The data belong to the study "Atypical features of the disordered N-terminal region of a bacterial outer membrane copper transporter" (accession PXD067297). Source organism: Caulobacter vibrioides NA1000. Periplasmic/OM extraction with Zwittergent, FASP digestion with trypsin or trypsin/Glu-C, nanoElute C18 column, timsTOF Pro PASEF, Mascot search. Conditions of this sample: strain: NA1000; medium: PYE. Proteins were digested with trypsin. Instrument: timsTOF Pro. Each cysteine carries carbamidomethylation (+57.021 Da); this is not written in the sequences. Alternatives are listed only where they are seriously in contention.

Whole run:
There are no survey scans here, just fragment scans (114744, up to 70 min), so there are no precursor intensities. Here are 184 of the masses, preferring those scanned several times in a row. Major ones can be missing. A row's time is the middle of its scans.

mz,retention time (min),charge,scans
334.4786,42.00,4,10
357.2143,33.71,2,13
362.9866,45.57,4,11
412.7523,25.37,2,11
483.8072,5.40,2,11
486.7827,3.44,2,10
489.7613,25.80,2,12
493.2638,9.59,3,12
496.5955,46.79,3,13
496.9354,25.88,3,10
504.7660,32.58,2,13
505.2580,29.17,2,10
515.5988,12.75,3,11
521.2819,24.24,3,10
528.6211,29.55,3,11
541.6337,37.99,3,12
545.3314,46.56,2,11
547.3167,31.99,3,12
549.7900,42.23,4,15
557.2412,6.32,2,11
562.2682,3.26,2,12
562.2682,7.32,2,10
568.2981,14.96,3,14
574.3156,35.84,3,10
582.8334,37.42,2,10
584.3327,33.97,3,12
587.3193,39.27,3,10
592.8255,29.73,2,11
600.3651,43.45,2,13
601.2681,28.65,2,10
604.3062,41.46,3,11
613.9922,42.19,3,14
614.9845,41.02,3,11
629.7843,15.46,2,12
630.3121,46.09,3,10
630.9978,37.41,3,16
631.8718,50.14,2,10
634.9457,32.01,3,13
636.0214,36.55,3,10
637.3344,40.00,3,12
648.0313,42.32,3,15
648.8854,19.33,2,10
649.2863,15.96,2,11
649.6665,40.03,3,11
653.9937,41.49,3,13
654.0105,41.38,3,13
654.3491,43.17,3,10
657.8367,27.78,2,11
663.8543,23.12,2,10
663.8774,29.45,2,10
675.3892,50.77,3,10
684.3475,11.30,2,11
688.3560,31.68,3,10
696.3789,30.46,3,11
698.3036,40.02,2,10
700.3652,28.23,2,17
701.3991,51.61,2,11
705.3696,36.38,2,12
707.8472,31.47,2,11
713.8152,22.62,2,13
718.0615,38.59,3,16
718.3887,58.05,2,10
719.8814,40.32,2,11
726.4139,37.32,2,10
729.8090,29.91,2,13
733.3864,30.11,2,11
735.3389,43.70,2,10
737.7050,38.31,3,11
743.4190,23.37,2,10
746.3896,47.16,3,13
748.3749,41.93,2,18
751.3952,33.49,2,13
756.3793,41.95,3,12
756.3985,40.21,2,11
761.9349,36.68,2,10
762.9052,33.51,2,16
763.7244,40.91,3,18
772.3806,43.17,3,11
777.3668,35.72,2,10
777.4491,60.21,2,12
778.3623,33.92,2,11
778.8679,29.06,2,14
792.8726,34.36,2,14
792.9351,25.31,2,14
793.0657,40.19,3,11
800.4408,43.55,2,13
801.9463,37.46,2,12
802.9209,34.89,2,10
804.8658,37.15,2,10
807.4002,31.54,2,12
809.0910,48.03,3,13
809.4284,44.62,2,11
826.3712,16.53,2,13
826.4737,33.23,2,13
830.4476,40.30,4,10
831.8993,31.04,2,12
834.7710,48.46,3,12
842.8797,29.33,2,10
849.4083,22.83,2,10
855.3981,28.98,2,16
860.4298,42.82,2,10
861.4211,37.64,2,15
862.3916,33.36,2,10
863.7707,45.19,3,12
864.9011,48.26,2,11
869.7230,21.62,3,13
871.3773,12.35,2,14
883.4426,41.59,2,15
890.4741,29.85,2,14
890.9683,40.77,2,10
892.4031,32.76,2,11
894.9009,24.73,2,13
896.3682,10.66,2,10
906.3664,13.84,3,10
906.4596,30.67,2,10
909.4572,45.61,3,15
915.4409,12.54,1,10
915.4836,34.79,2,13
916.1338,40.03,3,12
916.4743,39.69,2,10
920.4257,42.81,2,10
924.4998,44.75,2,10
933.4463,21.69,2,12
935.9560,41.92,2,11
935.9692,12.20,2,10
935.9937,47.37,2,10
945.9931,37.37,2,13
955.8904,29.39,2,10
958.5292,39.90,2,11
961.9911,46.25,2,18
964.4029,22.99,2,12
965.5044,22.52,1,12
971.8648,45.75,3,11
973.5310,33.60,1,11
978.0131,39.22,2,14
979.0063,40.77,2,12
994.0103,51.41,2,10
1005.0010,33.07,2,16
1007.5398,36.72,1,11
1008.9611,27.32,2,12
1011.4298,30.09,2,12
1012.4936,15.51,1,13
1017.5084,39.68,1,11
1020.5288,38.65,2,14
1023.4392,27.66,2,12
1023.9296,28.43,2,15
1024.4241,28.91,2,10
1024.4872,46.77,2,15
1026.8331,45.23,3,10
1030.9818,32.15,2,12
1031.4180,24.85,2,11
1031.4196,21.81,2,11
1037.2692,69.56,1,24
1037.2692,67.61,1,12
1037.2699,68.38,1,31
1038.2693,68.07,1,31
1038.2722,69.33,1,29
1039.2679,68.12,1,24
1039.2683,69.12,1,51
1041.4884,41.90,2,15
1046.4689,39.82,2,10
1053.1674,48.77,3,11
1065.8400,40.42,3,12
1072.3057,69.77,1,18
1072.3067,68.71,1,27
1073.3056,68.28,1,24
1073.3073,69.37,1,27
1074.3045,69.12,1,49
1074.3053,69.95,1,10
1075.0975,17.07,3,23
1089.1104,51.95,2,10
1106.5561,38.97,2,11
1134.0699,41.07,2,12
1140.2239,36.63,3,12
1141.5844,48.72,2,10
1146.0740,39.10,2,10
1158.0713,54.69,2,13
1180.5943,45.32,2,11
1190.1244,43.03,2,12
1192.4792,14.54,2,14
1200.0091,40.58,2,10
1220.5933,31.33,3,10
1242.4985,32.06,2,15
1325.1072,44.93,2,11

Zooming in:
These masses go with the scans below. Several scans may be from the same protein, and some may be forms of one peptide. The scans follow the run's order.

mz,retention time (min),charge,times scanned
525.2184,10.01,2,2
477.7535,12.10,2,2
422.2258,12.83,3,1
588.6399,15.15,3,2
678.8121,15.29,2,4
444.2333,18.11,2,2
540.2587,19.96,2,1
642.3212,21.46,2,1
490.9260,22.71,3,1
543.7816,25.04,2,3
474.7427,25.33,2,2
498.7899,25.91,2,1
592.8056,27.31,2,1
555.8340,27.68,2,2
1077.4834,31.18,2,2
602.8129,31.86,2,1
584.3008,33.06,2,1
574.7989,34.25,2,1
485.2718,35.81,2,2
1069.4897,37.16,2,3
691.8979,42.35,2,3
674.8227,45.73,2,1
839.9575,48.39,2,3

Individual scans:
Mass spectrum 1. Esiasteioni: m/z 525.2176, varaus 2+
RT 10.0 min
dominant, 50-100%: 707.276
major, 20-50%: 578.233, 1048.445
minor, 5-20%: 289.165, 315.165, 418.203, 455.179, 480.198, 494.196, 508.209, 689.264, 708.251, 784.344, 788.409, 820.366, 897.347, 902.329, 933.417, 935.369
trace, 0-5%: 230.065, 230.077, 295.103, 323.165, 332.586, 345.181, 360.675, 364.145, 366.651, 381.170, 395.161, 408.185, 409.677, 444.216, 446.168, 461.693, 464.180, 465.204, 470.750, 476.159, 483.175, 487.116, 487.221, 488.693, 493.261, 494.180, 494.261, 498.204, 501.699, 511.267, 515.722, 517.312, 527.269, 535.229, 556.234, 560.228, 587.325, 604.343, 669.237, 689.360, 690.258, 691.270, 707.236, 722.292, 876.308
Top candidate: GGDLECENR (confidence 99%)
From: Uncharacterized isomerase CC_3221 (CC_3221, Q9A3I3)
Peak labels: 289.165 = y2+, 418.203 = y3+, 578.233 = y4+, 707.276 = y5+, 820.366 = y6+, 230.077 = b3+, 560.228 = y4-H2O+, 689.264 = y5-H2O+, 690.258 = y5-NH3+

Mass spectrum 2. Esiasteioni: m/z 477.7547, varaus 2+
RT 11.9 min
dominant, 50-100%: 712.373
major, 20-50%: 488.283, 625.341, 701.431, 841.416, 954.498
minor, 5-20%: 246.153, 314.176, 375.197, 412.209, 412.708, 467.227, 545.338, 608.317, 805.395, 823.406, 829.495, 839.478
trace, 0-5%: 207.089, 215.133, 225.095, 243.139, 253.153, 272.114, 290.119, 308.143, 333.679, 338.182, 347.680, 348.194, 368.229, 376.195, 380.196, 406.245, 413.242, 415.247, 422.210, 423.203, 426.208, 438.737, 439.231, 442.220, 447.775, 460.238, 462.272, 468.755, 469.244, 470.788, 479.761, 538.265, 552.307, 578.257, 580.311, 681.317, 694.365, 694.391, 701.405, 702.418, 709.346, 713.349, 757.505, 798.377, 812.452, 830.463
Top candidate: LESHLEAR (confidence 99%)
From: Malate synthase (CCNA_01843, A0A0H3C7J5)
Peak labels: 246.153 = y2+, 375.197 = y3+, 488.283 = y4+, 625.341 = y5+, 712.373 = y6+, 841.416 = y7+, 467.227 = b4+, 580.311 = b5+, 709.346 = b6+, 608.317 = y5-NH3+, 694.365 = y6-H2O+, 347.680 = y6-H2O++, 823.406 = y7-H2O+, 412.209 = y7-H2O++, 439.231 = a4+, 468.755 = p-H2O++, 469.244 = p-NH3++, 954.498 = p+, 338.182 = internal SHL

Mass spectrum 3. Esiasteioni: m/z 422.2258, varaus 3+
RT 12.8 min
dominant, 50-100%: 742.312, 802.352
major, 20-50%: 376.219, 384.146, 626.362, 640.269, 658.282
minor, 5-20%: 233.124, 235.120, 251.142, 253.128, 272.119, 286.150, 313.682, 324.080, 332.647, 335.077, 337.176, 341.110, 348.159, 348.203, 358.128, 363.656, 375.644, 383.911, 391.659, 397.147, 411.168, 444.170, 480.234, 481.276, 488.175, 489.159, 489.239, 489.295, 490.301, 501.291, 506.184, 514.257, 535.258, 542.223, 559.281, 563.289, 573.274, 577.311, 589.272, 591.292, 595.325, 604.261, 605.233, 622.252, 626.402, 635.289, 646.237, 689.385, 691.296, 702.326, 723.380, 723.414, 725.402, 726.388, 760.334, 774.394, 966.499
Top candidate: LANENPHLTQK (confidence 90%)
From: Integration host factor subunit beta (ihfB, B8H6A5)
Peak labels: 376.219 = y3+, 626.362 = y5+, 313.682 = y5++, 723.414 = y6+, 966.499 = y8+

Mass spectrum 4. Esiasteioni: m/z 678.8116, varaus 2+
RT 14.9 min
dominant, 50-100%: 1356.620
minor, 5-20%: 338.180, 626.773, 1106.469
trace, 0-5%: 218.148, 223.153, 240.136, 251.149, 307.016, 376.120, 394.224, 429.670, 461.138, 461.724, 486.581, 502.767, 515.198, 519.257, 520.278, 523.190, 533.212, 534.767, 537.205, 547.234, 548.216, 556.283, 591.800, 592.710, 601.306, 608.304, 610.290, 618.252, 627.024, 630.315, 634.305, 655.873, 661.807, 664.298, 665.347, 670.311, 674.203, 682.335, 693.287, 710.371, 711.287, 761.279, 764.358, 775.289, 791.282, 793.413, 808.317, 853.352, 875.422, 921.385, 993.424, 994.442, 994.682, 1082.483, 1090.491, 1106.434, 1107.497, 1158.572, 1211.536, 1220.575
Top candidate: HLGGAIDCEGAEK (confidence 90%)
From: Biotin carboxylase (CCNA_03320, A0A0H3CBA7)
Peak labels: 693.287 = y6+, 808.317 = y7+, 921.385 = y8+, 1106.469 = y11+, 610.290 = y12++, 251.149 = b2+, 791.282 = y7-NH3+, 223.153 = a2+, 670.311 = p-NH3++, 1356.620 = p+

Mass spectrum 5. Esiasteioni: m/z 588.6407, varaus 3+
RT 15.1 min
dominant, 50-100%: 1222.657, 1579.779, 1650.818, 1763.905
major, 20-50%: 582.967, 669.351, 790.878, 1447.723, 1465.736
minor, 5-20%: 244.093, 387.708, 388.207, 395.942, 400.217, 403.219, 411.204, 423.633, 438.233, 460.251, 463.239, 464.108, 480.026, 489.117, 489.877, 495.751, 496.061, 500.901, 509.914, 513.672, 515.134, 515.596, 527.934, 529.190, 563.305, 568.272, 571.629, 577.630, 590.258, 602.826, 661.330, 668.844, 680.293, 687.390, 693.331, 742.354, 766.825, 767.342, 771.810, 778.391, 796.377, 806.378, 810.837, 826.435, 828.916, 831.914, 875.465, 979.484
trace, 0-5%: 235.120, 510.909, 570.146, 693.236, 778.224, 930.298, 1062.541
Relative to scan 3, this peptide measures about 499.24 Da heavier. Moved by the same mass, divided by the ion's charge: scan 3's y3+ to 875.465 (y7+ here), y5++ to 563.305 (y9++ here), y6+ to 1222.657 (y10+ here), y8+ to 1465.736 (y12+ here).
Top candidate: LANENPHLTQKDVER (confidence 99%)
From: Integration host factor subunit beta (ihfB, B8H6A5)
Peak labels: 387.708 = y6++, 875.465 = y7+, 438.233 = y7++, 563.305 = y9++, 1222.657 = y10+, 668.844 = y11++, 1465.736 = y12+, 1579.779 = y13+, 1650.818 = y14+, 495.751 = b9++, 602.826 = y10-H2O++, 1447.723 = y12-H2O+, 582.967 = p-NH3+++, 1763.905 = p+, 235.120 = internal PH, 244.093 = internal NE

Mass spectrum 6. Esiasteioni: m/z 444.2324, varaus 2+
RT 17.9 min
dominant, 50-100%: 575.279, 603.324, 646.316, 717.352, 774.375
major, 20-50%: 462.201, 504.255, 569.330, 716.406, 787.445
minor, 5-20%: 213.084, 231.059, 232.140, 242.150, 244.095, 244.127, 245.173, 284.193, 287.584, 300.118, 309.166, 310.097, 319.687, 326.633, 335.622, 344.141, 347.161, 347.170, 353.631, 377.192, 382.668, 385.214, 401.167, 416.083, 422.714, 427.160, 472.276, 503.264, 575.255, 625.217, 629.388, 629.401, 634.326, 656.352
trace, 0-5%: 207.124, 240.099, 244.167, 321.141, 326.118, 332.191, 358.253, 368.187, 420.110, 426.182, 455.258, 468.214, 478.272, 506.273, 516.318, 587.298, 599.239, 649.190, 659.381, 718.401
Top candidate: LGAALDDGR (confidence 99%)
From: Malate synthase (CCNA_01843, A0A0H3C7J5)
Peak labels: 232.140 = y2+, 347.170 = y3+, 575.279 = y5+, 646.316 = y6+, 717.352 = y7+, 774.375 = y8+, 242.150 = b3+, 401.167 = internal LDDG

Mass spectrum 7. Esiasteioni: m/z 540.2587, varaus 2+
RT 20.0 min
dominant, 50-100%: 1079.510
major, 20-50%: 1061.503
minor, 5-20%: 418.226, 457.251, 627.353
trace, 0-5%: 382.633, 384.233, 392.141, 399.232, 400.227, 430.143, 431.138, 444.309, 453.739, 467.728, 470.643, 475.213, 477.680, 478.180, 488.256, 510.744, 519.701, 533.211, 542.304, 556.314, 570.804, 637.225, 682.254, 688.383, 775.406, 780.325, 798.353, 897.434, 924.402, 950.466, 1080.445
Top candidate: EDFEDLRR (confidence 60%); another sequence or form (confidence 40%)
From: CsgG-related curli protein (CCNA_01766, A0A0H3C7C9), if the peptide is right
Peak labels: 444.309 = y3+, 688.383 = y5+, 418.226 = y6++, 950.466 = y7+, 392.141 = b3+, 542.304 = y4-NH3+, 1079.510 = p+

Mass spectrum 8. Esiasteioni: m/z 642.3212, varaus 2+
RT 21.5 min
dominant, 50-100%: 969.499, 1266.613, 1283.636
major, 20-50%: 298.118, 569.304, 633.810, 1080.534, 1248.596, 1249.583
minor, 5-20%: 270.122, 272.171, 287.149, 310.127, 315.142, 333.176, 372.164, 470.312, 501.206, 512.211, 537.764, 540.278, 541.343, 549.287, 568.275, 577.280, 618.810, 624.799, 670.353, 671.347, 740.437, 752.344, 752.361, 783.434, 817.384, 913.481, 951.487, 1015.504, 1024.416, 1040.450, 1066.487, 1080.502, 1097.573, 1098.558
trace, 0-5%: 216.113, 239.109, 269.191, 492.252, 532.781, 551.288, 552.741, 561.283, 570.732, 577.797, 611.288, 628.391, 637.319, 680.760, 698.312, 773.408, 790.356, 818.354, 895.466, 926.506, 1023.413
Top candidate: WQGELTHVDAK (confidence 99%)
From: Malate synthase (CCNA_01843, A0A0H3C7J5)
Peak labels: 333.176 = y3+, 569.304 = y5+, 670.353 = y6+, 783.434 = y7+, 969.499 = y9+, 1097.573 = y10+, 549.287 = y10++, 315.142 = b2+, 372.164 = b3+, 501.206 = b4+, 951.487 = b8+, 1066.487 = b9+, 551.288 = y5-H2O+, 895.466 = y8-NH3+, 1080.534 = y10-NH3+, 540.278 = y10-H2O++, 298.118 = b2-NH3+, 698.312 = b6-NH3+, 287.149 = a2+, 633.810 = p-NH3++, 1283.636 = p+

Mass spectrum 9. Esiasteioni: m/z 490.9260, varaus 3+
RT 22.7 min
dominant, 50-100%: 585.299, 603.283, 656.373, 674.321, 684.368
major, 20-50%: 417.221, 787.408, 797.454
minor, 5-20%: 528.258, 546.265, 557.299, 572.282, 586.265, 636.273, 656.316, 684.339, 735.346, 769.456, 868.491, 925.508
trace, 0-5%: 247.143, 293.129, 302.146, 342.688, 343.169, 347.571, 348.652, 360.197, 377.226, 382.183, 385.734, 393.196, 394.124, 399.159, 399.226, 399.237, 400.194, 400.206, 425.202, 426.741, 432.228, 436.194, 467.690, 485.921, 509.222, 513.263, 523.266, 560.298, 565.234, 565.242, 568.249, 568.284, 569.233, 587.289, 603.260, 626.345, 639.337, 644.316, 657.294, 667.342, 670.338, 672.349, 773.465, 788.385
Top candidate: ALDTWSLVSQTLH (confidence 55%); ALDTWLSVSQTLH (confidence 5%); another sequence or form (confidence 40%)
Peak labels (first sequence): 585.299 = y5+, 684.368 = y6+, 342.688 = y6++, 797.454 = y7+, 399.226 = y7++, 587.289 = b5+, 674.321 = b6+, 787.408 = b7+, 568.284 = y5-NH3+, 667.342 = y6-NH3+, 656.316 = b6-H2O+

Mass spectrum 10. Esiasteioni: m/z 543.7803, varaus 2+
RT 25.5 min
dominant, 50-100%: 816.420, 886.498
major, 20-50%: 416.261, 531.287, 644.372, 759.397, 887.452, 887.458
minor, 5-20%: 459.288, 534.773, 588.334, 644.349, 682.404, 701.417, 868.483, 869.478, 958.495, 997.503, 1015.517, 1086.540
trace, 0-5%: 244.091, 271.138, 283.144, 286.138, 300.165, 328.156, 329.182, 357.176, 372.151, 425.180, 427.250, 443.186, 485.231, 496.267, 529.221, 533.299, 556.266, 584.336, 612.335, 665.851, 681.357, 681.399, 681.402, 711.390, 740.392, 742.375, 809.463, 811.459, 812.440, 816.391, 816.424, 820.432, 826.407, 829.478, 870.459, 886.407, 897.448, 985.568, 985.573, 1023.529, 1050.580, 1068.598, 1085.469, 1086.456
Top candidate: AGAAGDLDGLAR (confidence 99%)
From: Aspartate-semialdehyde dehydrogenase (asd, A0A0H3CDS9)
Peak labels: 416.261 = y4+, 531.287 = y5+, 644.372 = y6+, 759.397 = y7+, 816.420 = y8+, 887.458 = y9+, 958.495 = y10+, 1015.517 = y11+, 271.138 = b4+, 328.156 = b5+, 443.186 = b6+, 556.266 = b7+, 742.375 = y7-NH3+, 997.503 = y11-H2O+, 425.180 = b6-H2O+, 300.165 = a5+, 534.773 = p-H2O++, 244.091 = internal AGD, 286.138 = internal GDL, 357.176 = internal AGDL
Likely interfering peptide: TVGQLEALQK [z=2] - 459.288 = y4+, 588.334 = y5+, 701.417 = y6+, 829.478 = y7+, 886.498 = y8+, 985.568 = y9+

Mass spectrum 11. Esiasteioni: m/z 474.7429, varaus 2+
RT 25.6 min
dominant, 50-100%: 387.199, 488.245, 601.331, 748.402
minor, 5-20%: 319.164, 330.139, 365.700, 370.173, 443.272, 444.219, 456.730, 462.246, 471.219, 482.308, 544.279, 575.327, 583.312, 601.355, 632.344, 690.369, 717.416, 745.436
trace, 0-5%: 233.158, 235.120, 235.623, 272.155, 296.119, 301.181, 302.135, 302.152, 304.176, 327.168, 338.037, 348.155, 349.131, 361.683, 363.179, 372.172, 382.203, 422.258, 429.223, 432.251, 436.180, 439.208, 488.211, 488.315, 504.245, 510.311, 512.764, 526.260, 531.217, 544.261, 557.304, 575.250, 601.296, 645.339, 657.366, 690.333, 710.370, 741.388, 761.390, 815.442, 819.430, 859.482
Top candidate: EAFLTPDR (confidence 90%); AEFLTPDR (confidence 10%)
From: Malate synthase (CCNA_01843, A0A0H3C7J5)
Peak labels (first sequence): 387.199 = y3+, 488.245 = y4+, 601.331 = y5+, 748.402 = y6+, 819.430 = y7+, 348.155 = b3+, 370.173 = y3-NH3+, 471.219 = y4-NH3+, 235.623 = y4-H2O++, 583.312 = y5-H2O+, 365.700 = y6-H2O++, 330.139 = b3-H2O+, 544.279 = b5-H2O+

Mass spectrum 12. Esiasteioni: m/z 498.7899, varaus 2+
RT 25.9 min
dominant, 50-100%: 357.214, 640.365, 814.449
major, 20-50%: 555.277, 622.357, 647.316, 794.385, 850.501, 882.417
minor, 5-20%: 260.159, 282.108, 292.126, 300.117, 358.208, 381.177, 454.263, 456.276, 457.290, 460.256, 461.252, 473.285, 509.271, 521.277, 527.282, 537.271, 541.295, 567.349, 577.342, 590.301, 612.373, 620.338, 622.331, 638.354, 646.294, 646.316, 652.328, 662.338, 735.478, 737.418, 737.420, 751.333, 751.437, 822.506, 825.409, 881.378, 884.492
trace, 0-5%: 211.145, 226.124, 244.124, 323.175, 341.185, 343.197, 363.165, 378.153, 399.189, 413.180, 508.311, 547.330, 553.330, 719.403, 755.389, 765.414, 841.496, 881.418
Top candidate: unidentified

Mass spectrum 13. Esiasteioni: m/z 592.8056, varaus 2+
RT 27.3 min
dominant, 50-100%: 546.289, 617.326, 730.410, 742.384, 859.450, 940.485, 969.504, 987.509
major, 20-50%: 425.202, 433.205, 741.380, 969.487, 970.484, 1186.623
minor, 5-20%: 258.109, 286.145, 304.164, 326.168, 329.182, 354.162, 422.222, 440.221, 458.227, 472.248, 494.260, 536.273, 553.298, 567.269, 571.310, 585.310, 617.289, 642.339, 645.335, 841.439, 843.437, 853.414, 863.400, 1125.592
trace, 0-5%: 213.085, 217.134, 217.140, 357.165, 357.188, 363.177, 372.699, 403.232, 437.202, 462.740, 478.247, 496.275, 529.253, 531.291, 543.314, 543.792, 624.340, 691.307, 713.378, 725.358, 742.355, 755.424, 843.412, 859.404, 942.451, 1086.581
Top candidate: LMPTPNQLDR (confidence 99%)
From: Malate synthase (CCNA_01843, A0A0H3C7J5)
Peak labels: 403.232 = y3+, 531.291 = y4+, 645.335 = y5+, 742.384 = y6+, 843.437 = y7+, 422.222 = y7++, 940.485 = y8+, 536.273 = y9++, 725.358 = y6-NH3+, 217.140 = a2+

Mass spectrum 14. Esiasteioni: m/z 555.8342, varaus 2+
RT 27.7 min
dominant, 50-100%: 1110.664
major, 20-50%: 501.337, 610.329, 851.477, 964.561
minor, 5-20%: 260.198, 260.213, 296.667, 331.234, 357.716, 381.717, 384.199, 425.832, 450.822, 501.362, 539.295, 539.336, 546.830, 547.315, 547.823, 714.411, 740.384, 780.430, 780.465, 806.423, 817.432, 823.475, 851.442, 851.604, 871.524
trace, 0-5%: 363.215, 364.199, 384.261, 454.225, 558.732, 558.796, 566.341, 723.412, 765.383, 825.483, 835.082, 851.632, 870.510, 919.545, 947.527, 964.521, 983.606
Top candidate: QLRPDLGALK (confidence 99%)
From: Uncharacterized isomerase CC_3221 (CC_3221, Q9A3I3)
Peak labels: 260.198 = y2+, 331.234 = y3+, 501.337 = y5+, 610.329 = b5+, 723.412 = b6+, 780.430 = b7+, 851.477 = b8+, 964.561 = b9+, 296.667 = b5-H2O++, 381.717 = b7-H2O++, 947.527 = b9-NH3+, 823.475 = a8+, 546.830 = p-H2O++, 547.315 = p-NH3++, 1110.664 = p+

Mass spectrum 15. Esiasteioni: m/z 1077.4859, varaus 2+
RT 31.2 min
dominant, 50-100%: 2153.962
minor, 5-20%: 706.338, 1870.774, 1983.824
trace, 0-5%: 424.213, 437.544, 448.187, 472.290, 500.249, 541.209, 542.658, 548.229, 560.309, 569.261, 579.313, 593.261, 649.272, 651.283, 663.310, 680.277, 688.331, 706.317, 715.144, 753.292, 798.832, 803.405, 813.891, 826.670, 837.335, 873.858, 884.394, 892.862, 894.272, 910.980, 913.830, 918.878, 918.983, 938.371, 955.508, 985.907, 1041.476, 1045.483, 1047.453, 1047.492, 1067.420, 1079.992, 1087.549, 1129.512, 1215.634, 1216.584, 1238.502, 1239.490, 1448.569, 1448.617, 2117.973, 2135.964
Top candidate: AVLSTSM(ox)PLGNETGMTDEER (confidence 99%)
From: Cytochrome c domain membrane protein (CCNA_02690, A0A0H3C9R9)
Peak labels: 548.229 = y4+, 649.272 = y5+, 837.335 = y7+, 938.371 = y8+, 1067.420 = y9+, 1238.502 = y11+, 1448.617 = y13+, 1870.774 = y17+, 1983.824 = y18+, 706.338 = b7+, 803.405 = b8+, 1087.549 = b11+, 1216.584 = b12+, 688.331 = b7-H2O+, 955.508 = b10-H2O+, 1045.483 = p-CH4SO++, 2153.962 = p+

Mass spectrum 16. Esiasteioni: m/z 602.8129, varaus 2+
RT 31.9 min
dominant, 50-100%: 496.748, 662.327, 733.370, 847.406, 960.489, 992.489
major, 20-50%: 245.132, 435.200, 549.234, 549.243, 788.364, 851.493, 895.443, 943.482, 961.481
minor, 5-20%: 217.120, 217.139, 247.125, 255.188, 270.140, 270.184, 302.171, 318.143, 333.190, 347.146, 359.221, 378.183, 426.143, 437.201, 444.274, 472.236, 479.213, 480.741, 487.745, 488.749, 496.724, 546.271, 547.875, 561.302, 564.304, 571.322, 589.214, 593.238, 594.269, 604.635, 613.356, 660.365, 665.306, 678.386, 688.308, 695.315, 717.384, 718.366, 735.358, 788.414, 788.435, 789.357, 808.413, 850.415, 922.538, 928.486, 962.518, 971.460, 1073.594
Top candidate: MIINALNCGAK (confidence 99%)
From: Malate synthase (CCNA_01843, A0A0H3C7J5)
Peak labels: 435.200 = y4+, 549.243 = y5+, 662.327 = y6+, 733.370 = y7+, 847.406 = y8+, 960.489 = y9+, 245.132 = b2+, 472.236 = y9-NH3++, 217.139 = a2+

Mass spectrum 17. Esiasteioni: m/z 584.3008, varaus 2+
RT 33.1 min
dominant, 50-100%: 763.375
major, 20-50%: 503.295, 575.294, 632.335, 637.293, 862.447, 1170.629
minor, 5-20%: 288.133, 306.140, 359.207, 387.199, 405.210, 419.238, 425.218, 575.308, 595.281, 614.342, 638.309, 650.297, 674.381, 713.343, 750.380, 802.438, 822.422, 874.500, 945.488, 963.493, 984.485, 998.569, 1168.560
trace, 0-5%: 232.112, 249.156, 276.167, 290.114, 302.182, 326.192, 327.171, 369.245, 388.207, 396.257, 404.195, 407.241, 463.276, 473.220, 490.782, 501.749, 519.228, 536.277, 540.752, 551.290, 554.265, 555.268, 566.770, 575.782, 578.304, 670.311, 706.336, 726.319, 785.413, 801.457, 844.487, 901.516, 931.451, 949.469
Top candidate: GFTVMESQLR (confidence 90%)
From: Uncharacterized isomerase CC_3221 (CC_3221, Q9A3I3)
Peak labels: 503.295 = y4+, 632.335 = y5+, 763.375 = y6+, 862.447 = y7+, 963.493 = y8+, 306.140 = b3+, 405.210 = b4+, 945.488 = y8-H2O+, 288.133 = b3-H2O+, 387.199 = b4-H2O+, 575.294 = p-H2O++, 575.782 = p-NH3++

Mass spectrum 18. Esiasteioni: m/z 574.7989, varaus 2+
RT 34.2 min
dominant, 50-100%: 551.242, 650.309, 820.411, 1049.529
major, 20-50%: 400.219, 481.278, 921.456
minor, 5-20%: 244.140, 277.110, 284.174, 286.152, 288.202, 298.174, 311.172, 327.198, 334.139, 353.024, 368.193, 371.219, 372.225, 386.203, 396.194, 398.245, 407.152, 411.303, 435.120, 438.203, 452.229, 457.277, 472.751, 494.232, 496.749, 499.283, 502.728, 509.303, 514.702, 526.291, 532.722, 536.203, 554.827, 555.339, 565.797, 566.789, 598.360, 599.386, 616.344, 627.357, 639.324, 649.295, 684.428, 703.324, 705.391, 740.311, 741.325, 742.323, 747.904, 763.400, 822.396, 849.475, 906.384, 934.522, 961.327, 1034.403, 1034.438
Top candidate: VGATGLVGGMMR (confidence 99%)
From: Aspartate-semialdehyde dehydrogenase (asd, A0A0H3CDS9)
Peak labels: 551.242 = y5+, 650.309 = y6+, 763.400 = y7+, 820.411 = y8+, 921.456 = y9+, 496.749 = y10++, 1049.529 = y11+, 386.203 = b5+, 499.283 = b6+, 598.360 = b7+, 452.229 = y9-H2O++, 311.172 = b4-H2O+, 368.193 = b5-H2O+, 481.278 = b6-H2O+, 565.797 = p-H2O++

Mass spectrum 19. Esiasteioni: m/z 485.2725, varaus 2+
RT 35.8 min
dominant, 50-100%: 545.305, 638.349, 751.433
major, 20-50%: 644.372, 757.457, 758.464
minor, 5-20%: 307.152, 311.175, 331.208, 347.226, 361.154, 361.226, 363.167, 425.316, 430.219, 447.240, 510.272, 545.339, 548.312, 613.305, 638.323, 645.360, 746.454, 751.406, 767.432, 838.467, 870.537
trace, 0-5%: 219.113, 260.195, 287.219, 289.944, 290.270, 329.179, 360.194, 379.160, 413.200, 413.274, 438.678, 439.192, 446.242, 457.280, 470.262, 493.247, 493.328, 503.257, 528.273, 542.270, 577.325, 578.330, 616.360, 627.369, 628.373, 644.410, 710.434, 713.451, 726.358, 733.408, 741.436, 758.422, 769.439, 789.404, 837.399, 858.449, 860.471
Top candidate: AFLGAYSLK (confidence 90%)
From: Malate synthase (CCNA_01843, A0A0H3C7J5)
Peak labels: 260.195 = y2+, 347.226 = y3+, 638.349 = y6+, 751.433 = y7+, 219.113 = b2+, 379.160 = internal GAYS
Likely interfering peptide: VLIVVDGVR [z=2] - 331.208 = y3+, 545.305 = y5+, 644.372 = y6+, 757.457 = y7+, 870.537 = y8+

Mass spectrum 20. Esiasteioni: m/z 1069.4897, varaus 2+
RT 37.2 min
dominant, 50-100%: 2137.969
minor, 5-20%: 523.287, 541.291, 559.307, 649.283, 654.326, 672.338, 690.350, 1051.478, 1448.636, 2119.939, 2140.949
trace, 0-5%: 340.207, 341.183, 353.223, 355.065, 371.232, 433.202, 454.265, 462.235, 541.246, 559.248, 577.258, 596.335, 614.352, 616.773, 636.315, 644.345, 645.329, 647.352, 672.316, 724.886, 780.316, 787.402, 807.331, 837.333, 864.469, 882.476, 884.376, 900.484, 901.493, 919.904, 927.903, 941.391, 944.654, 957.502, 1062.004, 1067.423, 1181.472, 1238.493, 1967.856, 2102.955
Compared with scan 15, the neutral mass is about 15.99 Da lighter. Recurring here: that scan's y5+, y7+, y9+, y11+ and y13+. Shifted by that mass: scan 15's b7+ to 690.350, b8+ to 787.402, y18+ to 1967.856.
Top candidate: AVLSTSMPLGNETGMTDEER (confidence 99%)
From: Cytochrome c domain membrane protein (CCNA_02690, A0A0H3C9R9)
Peak labels: 433.202 = y3+, 649.283 = y5+, 780.316 = y6+, 837.333 = y7+, 1067.423 = y9+, 1181.472 = y10+, 1238.493 = y11+, 1448.636 = y13+, 884.376 = y16++, 927.903 = y17++, 1967.856 = y18+, 371.232 = b4+, 559.307 = b6+, 690.350 = b7+, 787.402 = b8+, 900.484 = b9+, 957.502 = b10+, 353.223 = b4-H2O+, 454.265 = b5-H2O+, 541.291 = b6-H2O+, 672.338 = b7-H2O+, 882.476 = b9-H2O+, 2137.969 = p+, 901.493 = b9+ 13C

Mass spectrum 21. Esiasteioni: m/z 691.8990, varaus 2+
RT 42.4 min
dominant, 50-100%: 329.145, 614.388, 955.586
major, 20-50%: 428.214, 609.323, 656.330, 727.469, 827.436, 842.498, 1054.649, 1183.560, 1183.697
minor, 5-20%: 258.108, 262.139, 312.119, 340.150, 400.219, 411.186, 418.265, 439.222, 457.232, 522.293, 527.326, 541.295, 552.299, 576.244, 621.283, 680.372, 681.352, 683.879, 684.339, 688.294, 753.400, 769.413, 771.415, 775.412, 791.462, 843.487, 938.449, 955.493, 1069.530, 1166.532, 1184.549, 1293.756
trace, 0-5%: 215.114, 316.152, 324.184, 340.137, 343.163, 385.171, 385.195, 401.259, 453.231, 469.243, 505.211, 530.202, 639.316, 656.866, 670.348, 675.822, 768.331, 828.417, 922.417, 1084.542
Top candidate: AQEVLDLPVGTIK (confidence 99%)
From: Malate synthase (CCNA_01843, A0A0H3C7J5)
Peak labels: 418.265 = y4+, 614.388 = y6+, 727.469 = y7+, 842.498 = y8+, 955.586 = y9+, 1054.649 = y10+, 1183.697 = y11+, 329.145 = b3+, 428.214 = b4+, 541.295 = b5+, 656.330 = b6+, 769.413 = b7+, 1293.756 = y12-H2O+, 312.119 = b3-NH3+, 411.186 = b4-NH3+, 400.219 = a4+, 258.108 = internal QE, 457.232 = internal EVLD

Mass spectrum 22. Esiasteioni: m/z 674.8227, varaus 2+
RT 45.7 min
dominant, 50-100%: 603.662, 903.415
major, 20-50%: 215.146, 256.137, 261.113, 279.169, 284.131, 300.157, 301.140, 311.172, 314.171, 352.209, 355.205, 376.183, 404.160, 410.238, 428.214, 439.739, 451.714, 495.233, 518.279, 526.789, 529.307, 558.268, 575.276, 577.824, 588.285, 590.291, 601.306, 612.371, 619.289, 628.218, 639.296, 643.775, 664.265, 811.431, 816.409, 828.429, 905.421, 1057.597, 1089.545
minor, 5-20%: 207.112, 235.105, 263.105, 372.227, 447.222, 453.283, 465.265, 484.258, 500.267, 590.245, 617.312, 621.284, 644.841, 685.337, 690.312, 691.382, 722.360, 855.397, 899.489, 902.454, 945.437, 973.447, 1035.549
Top candidate: no confident match

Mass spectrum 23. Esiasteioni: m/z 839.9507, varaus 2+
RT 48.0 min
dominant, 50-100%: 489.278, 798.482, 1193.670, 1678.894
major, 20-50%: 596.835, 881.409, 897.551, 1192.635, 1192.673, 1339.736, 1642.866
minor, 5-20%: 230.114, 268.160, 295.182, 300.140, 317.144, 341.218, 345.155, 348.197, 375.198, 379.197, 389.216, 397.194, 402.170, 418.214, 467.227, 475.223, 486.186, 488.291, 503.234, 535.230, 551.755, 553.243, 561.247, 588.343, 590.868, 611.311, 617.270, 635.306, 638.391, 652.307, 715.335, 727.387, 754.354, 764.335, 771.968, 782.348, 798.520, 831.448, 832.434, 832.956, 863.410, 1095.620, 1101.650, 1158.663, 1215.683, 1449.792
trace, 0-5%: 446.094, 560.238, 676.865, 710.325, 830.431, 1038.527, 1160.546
Top candidate: TQSFGGGFVPLVGAVSR (confidence 99%)
From: CsgG-related curli protein (CCNA_01766, A0A0H3C7C9)
Peak labels: 489.278 = y5+, 588.343 = y6+, 798.482 = y8+, 897.551 = y9+, 1101.650 = y11+, 1158.663 = y12+, 1215.683 = y13+, 1449.792 = y15+, 230.114 = b2+, 317.144 = b3+, 782.348 = b8+, 881.409 = b9+, 617.270 = b7-H2O+, 764.335 = b8-H2O+, 863.410 = b9-H2O+, 754.354 = a8+, 1678.894 = p+
Likely interfering peptide: VLGAFPPVGGEPLSIAR [z=2] - 341.218 = b4+, 1095.620 = y11+, 1192.673 = y12+, 1339.736 = y13+

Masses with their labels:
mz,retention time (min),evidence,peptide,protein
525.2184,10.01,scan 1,GGDLECENR,CC_3221
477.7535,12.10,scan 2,LESHLEAR,Malate synthase (A0A0H3C7J5)
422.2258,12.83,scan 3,LANENPHLTQK,ihfB
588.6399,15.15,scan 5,LANENPHLTQKDVER,ihfB
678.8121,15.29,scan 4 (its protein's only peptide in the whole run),HLGGAIDCEGAEK,Biotin carboxylase (A0A0H3CBA7) (rests on one peptide)
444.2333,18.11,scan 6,LGAALDDGR,Malate synthase (A0A0H3C7J5)
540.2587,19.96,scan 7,EDFEDLRR (uncertain),"CsgG-related curli protein (A0A0H3C7C9), if the peptide is right"
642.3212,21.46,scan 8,WQGELTHVDAK,Malate synthase (A0A0H3C7J5)
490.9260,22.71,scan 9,ALDTWSLVSQTLH (uncertain),-
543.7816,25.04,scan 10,AGAAGDLDGLAR,asd
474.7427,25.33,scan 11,EAFLTPDR,Malate synthase (A0A0H3C7J5)
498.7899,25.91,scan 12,not assigned,-
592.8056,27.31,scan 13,LMPTPNQLDR,Malate synthase (A0A0H3C7J5)
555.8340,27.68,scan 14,QLRPDLGALK,CC_3221
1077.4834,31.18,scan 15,AVLSTSM(ox)PLGNETGMTDEER,Cytochrome c domain membrane protein (A0A0H3C9R9)
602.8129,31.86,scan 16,MIINALNCGAK,Malate synthase (A0A0H3C7J5)
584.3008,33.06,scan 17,GFTVMESQLR,CC_3221
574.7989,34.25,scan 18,VGATGLVGGMMR,asd
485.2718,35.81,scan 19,AFLGAYSLK,Malate synthase (A0A0H3C7J5)
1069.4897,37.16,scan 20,AVLSTSMPLGNETGMTDEER,Cytochrome c domain membrane protein (A0A0H3C9R9)
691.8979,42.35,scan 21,AQEVLDLPVGTIK,Malate synthase (A0A0H3C7J5)
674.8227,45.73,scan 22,not assigned,-
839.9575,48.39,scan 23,TQSFGGGFVPLVGAVSR,CsgG-related curli protein (A0A0H3C7C9)

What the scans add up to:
- Scans 1, 14 and 17: 3 peptides of Uncharacterized isomerase CC_3221 (CC_3221, Q9A3I3). These scans cover residues 159-168, 242-250 and 260-269 of its 275 residues.
- Scans 2, 6, 8, 11, 13, 16, 19 and 21: 8 peptides of Malate synthase (CCNA_01843, A0A0H3C7J5). These scans cover residues 100-110, 138-148, 215-222, 231-243, 290-297, 305-313, 382-391 and 462-470 of its 525 residues.
- Scans 3 and 5: 2 peptides of Integration host factor subunit beta (ihfB, B8H6A5). These scans cover residues 10-24 of its 96 residues.
- Scans 10 and 18: 2 peptides of Aspartate-semialdehyde dehydrogenase (asd, A0A0H3CDS9). These scans cover residues 16-27 and 183-194 of its 348 residues.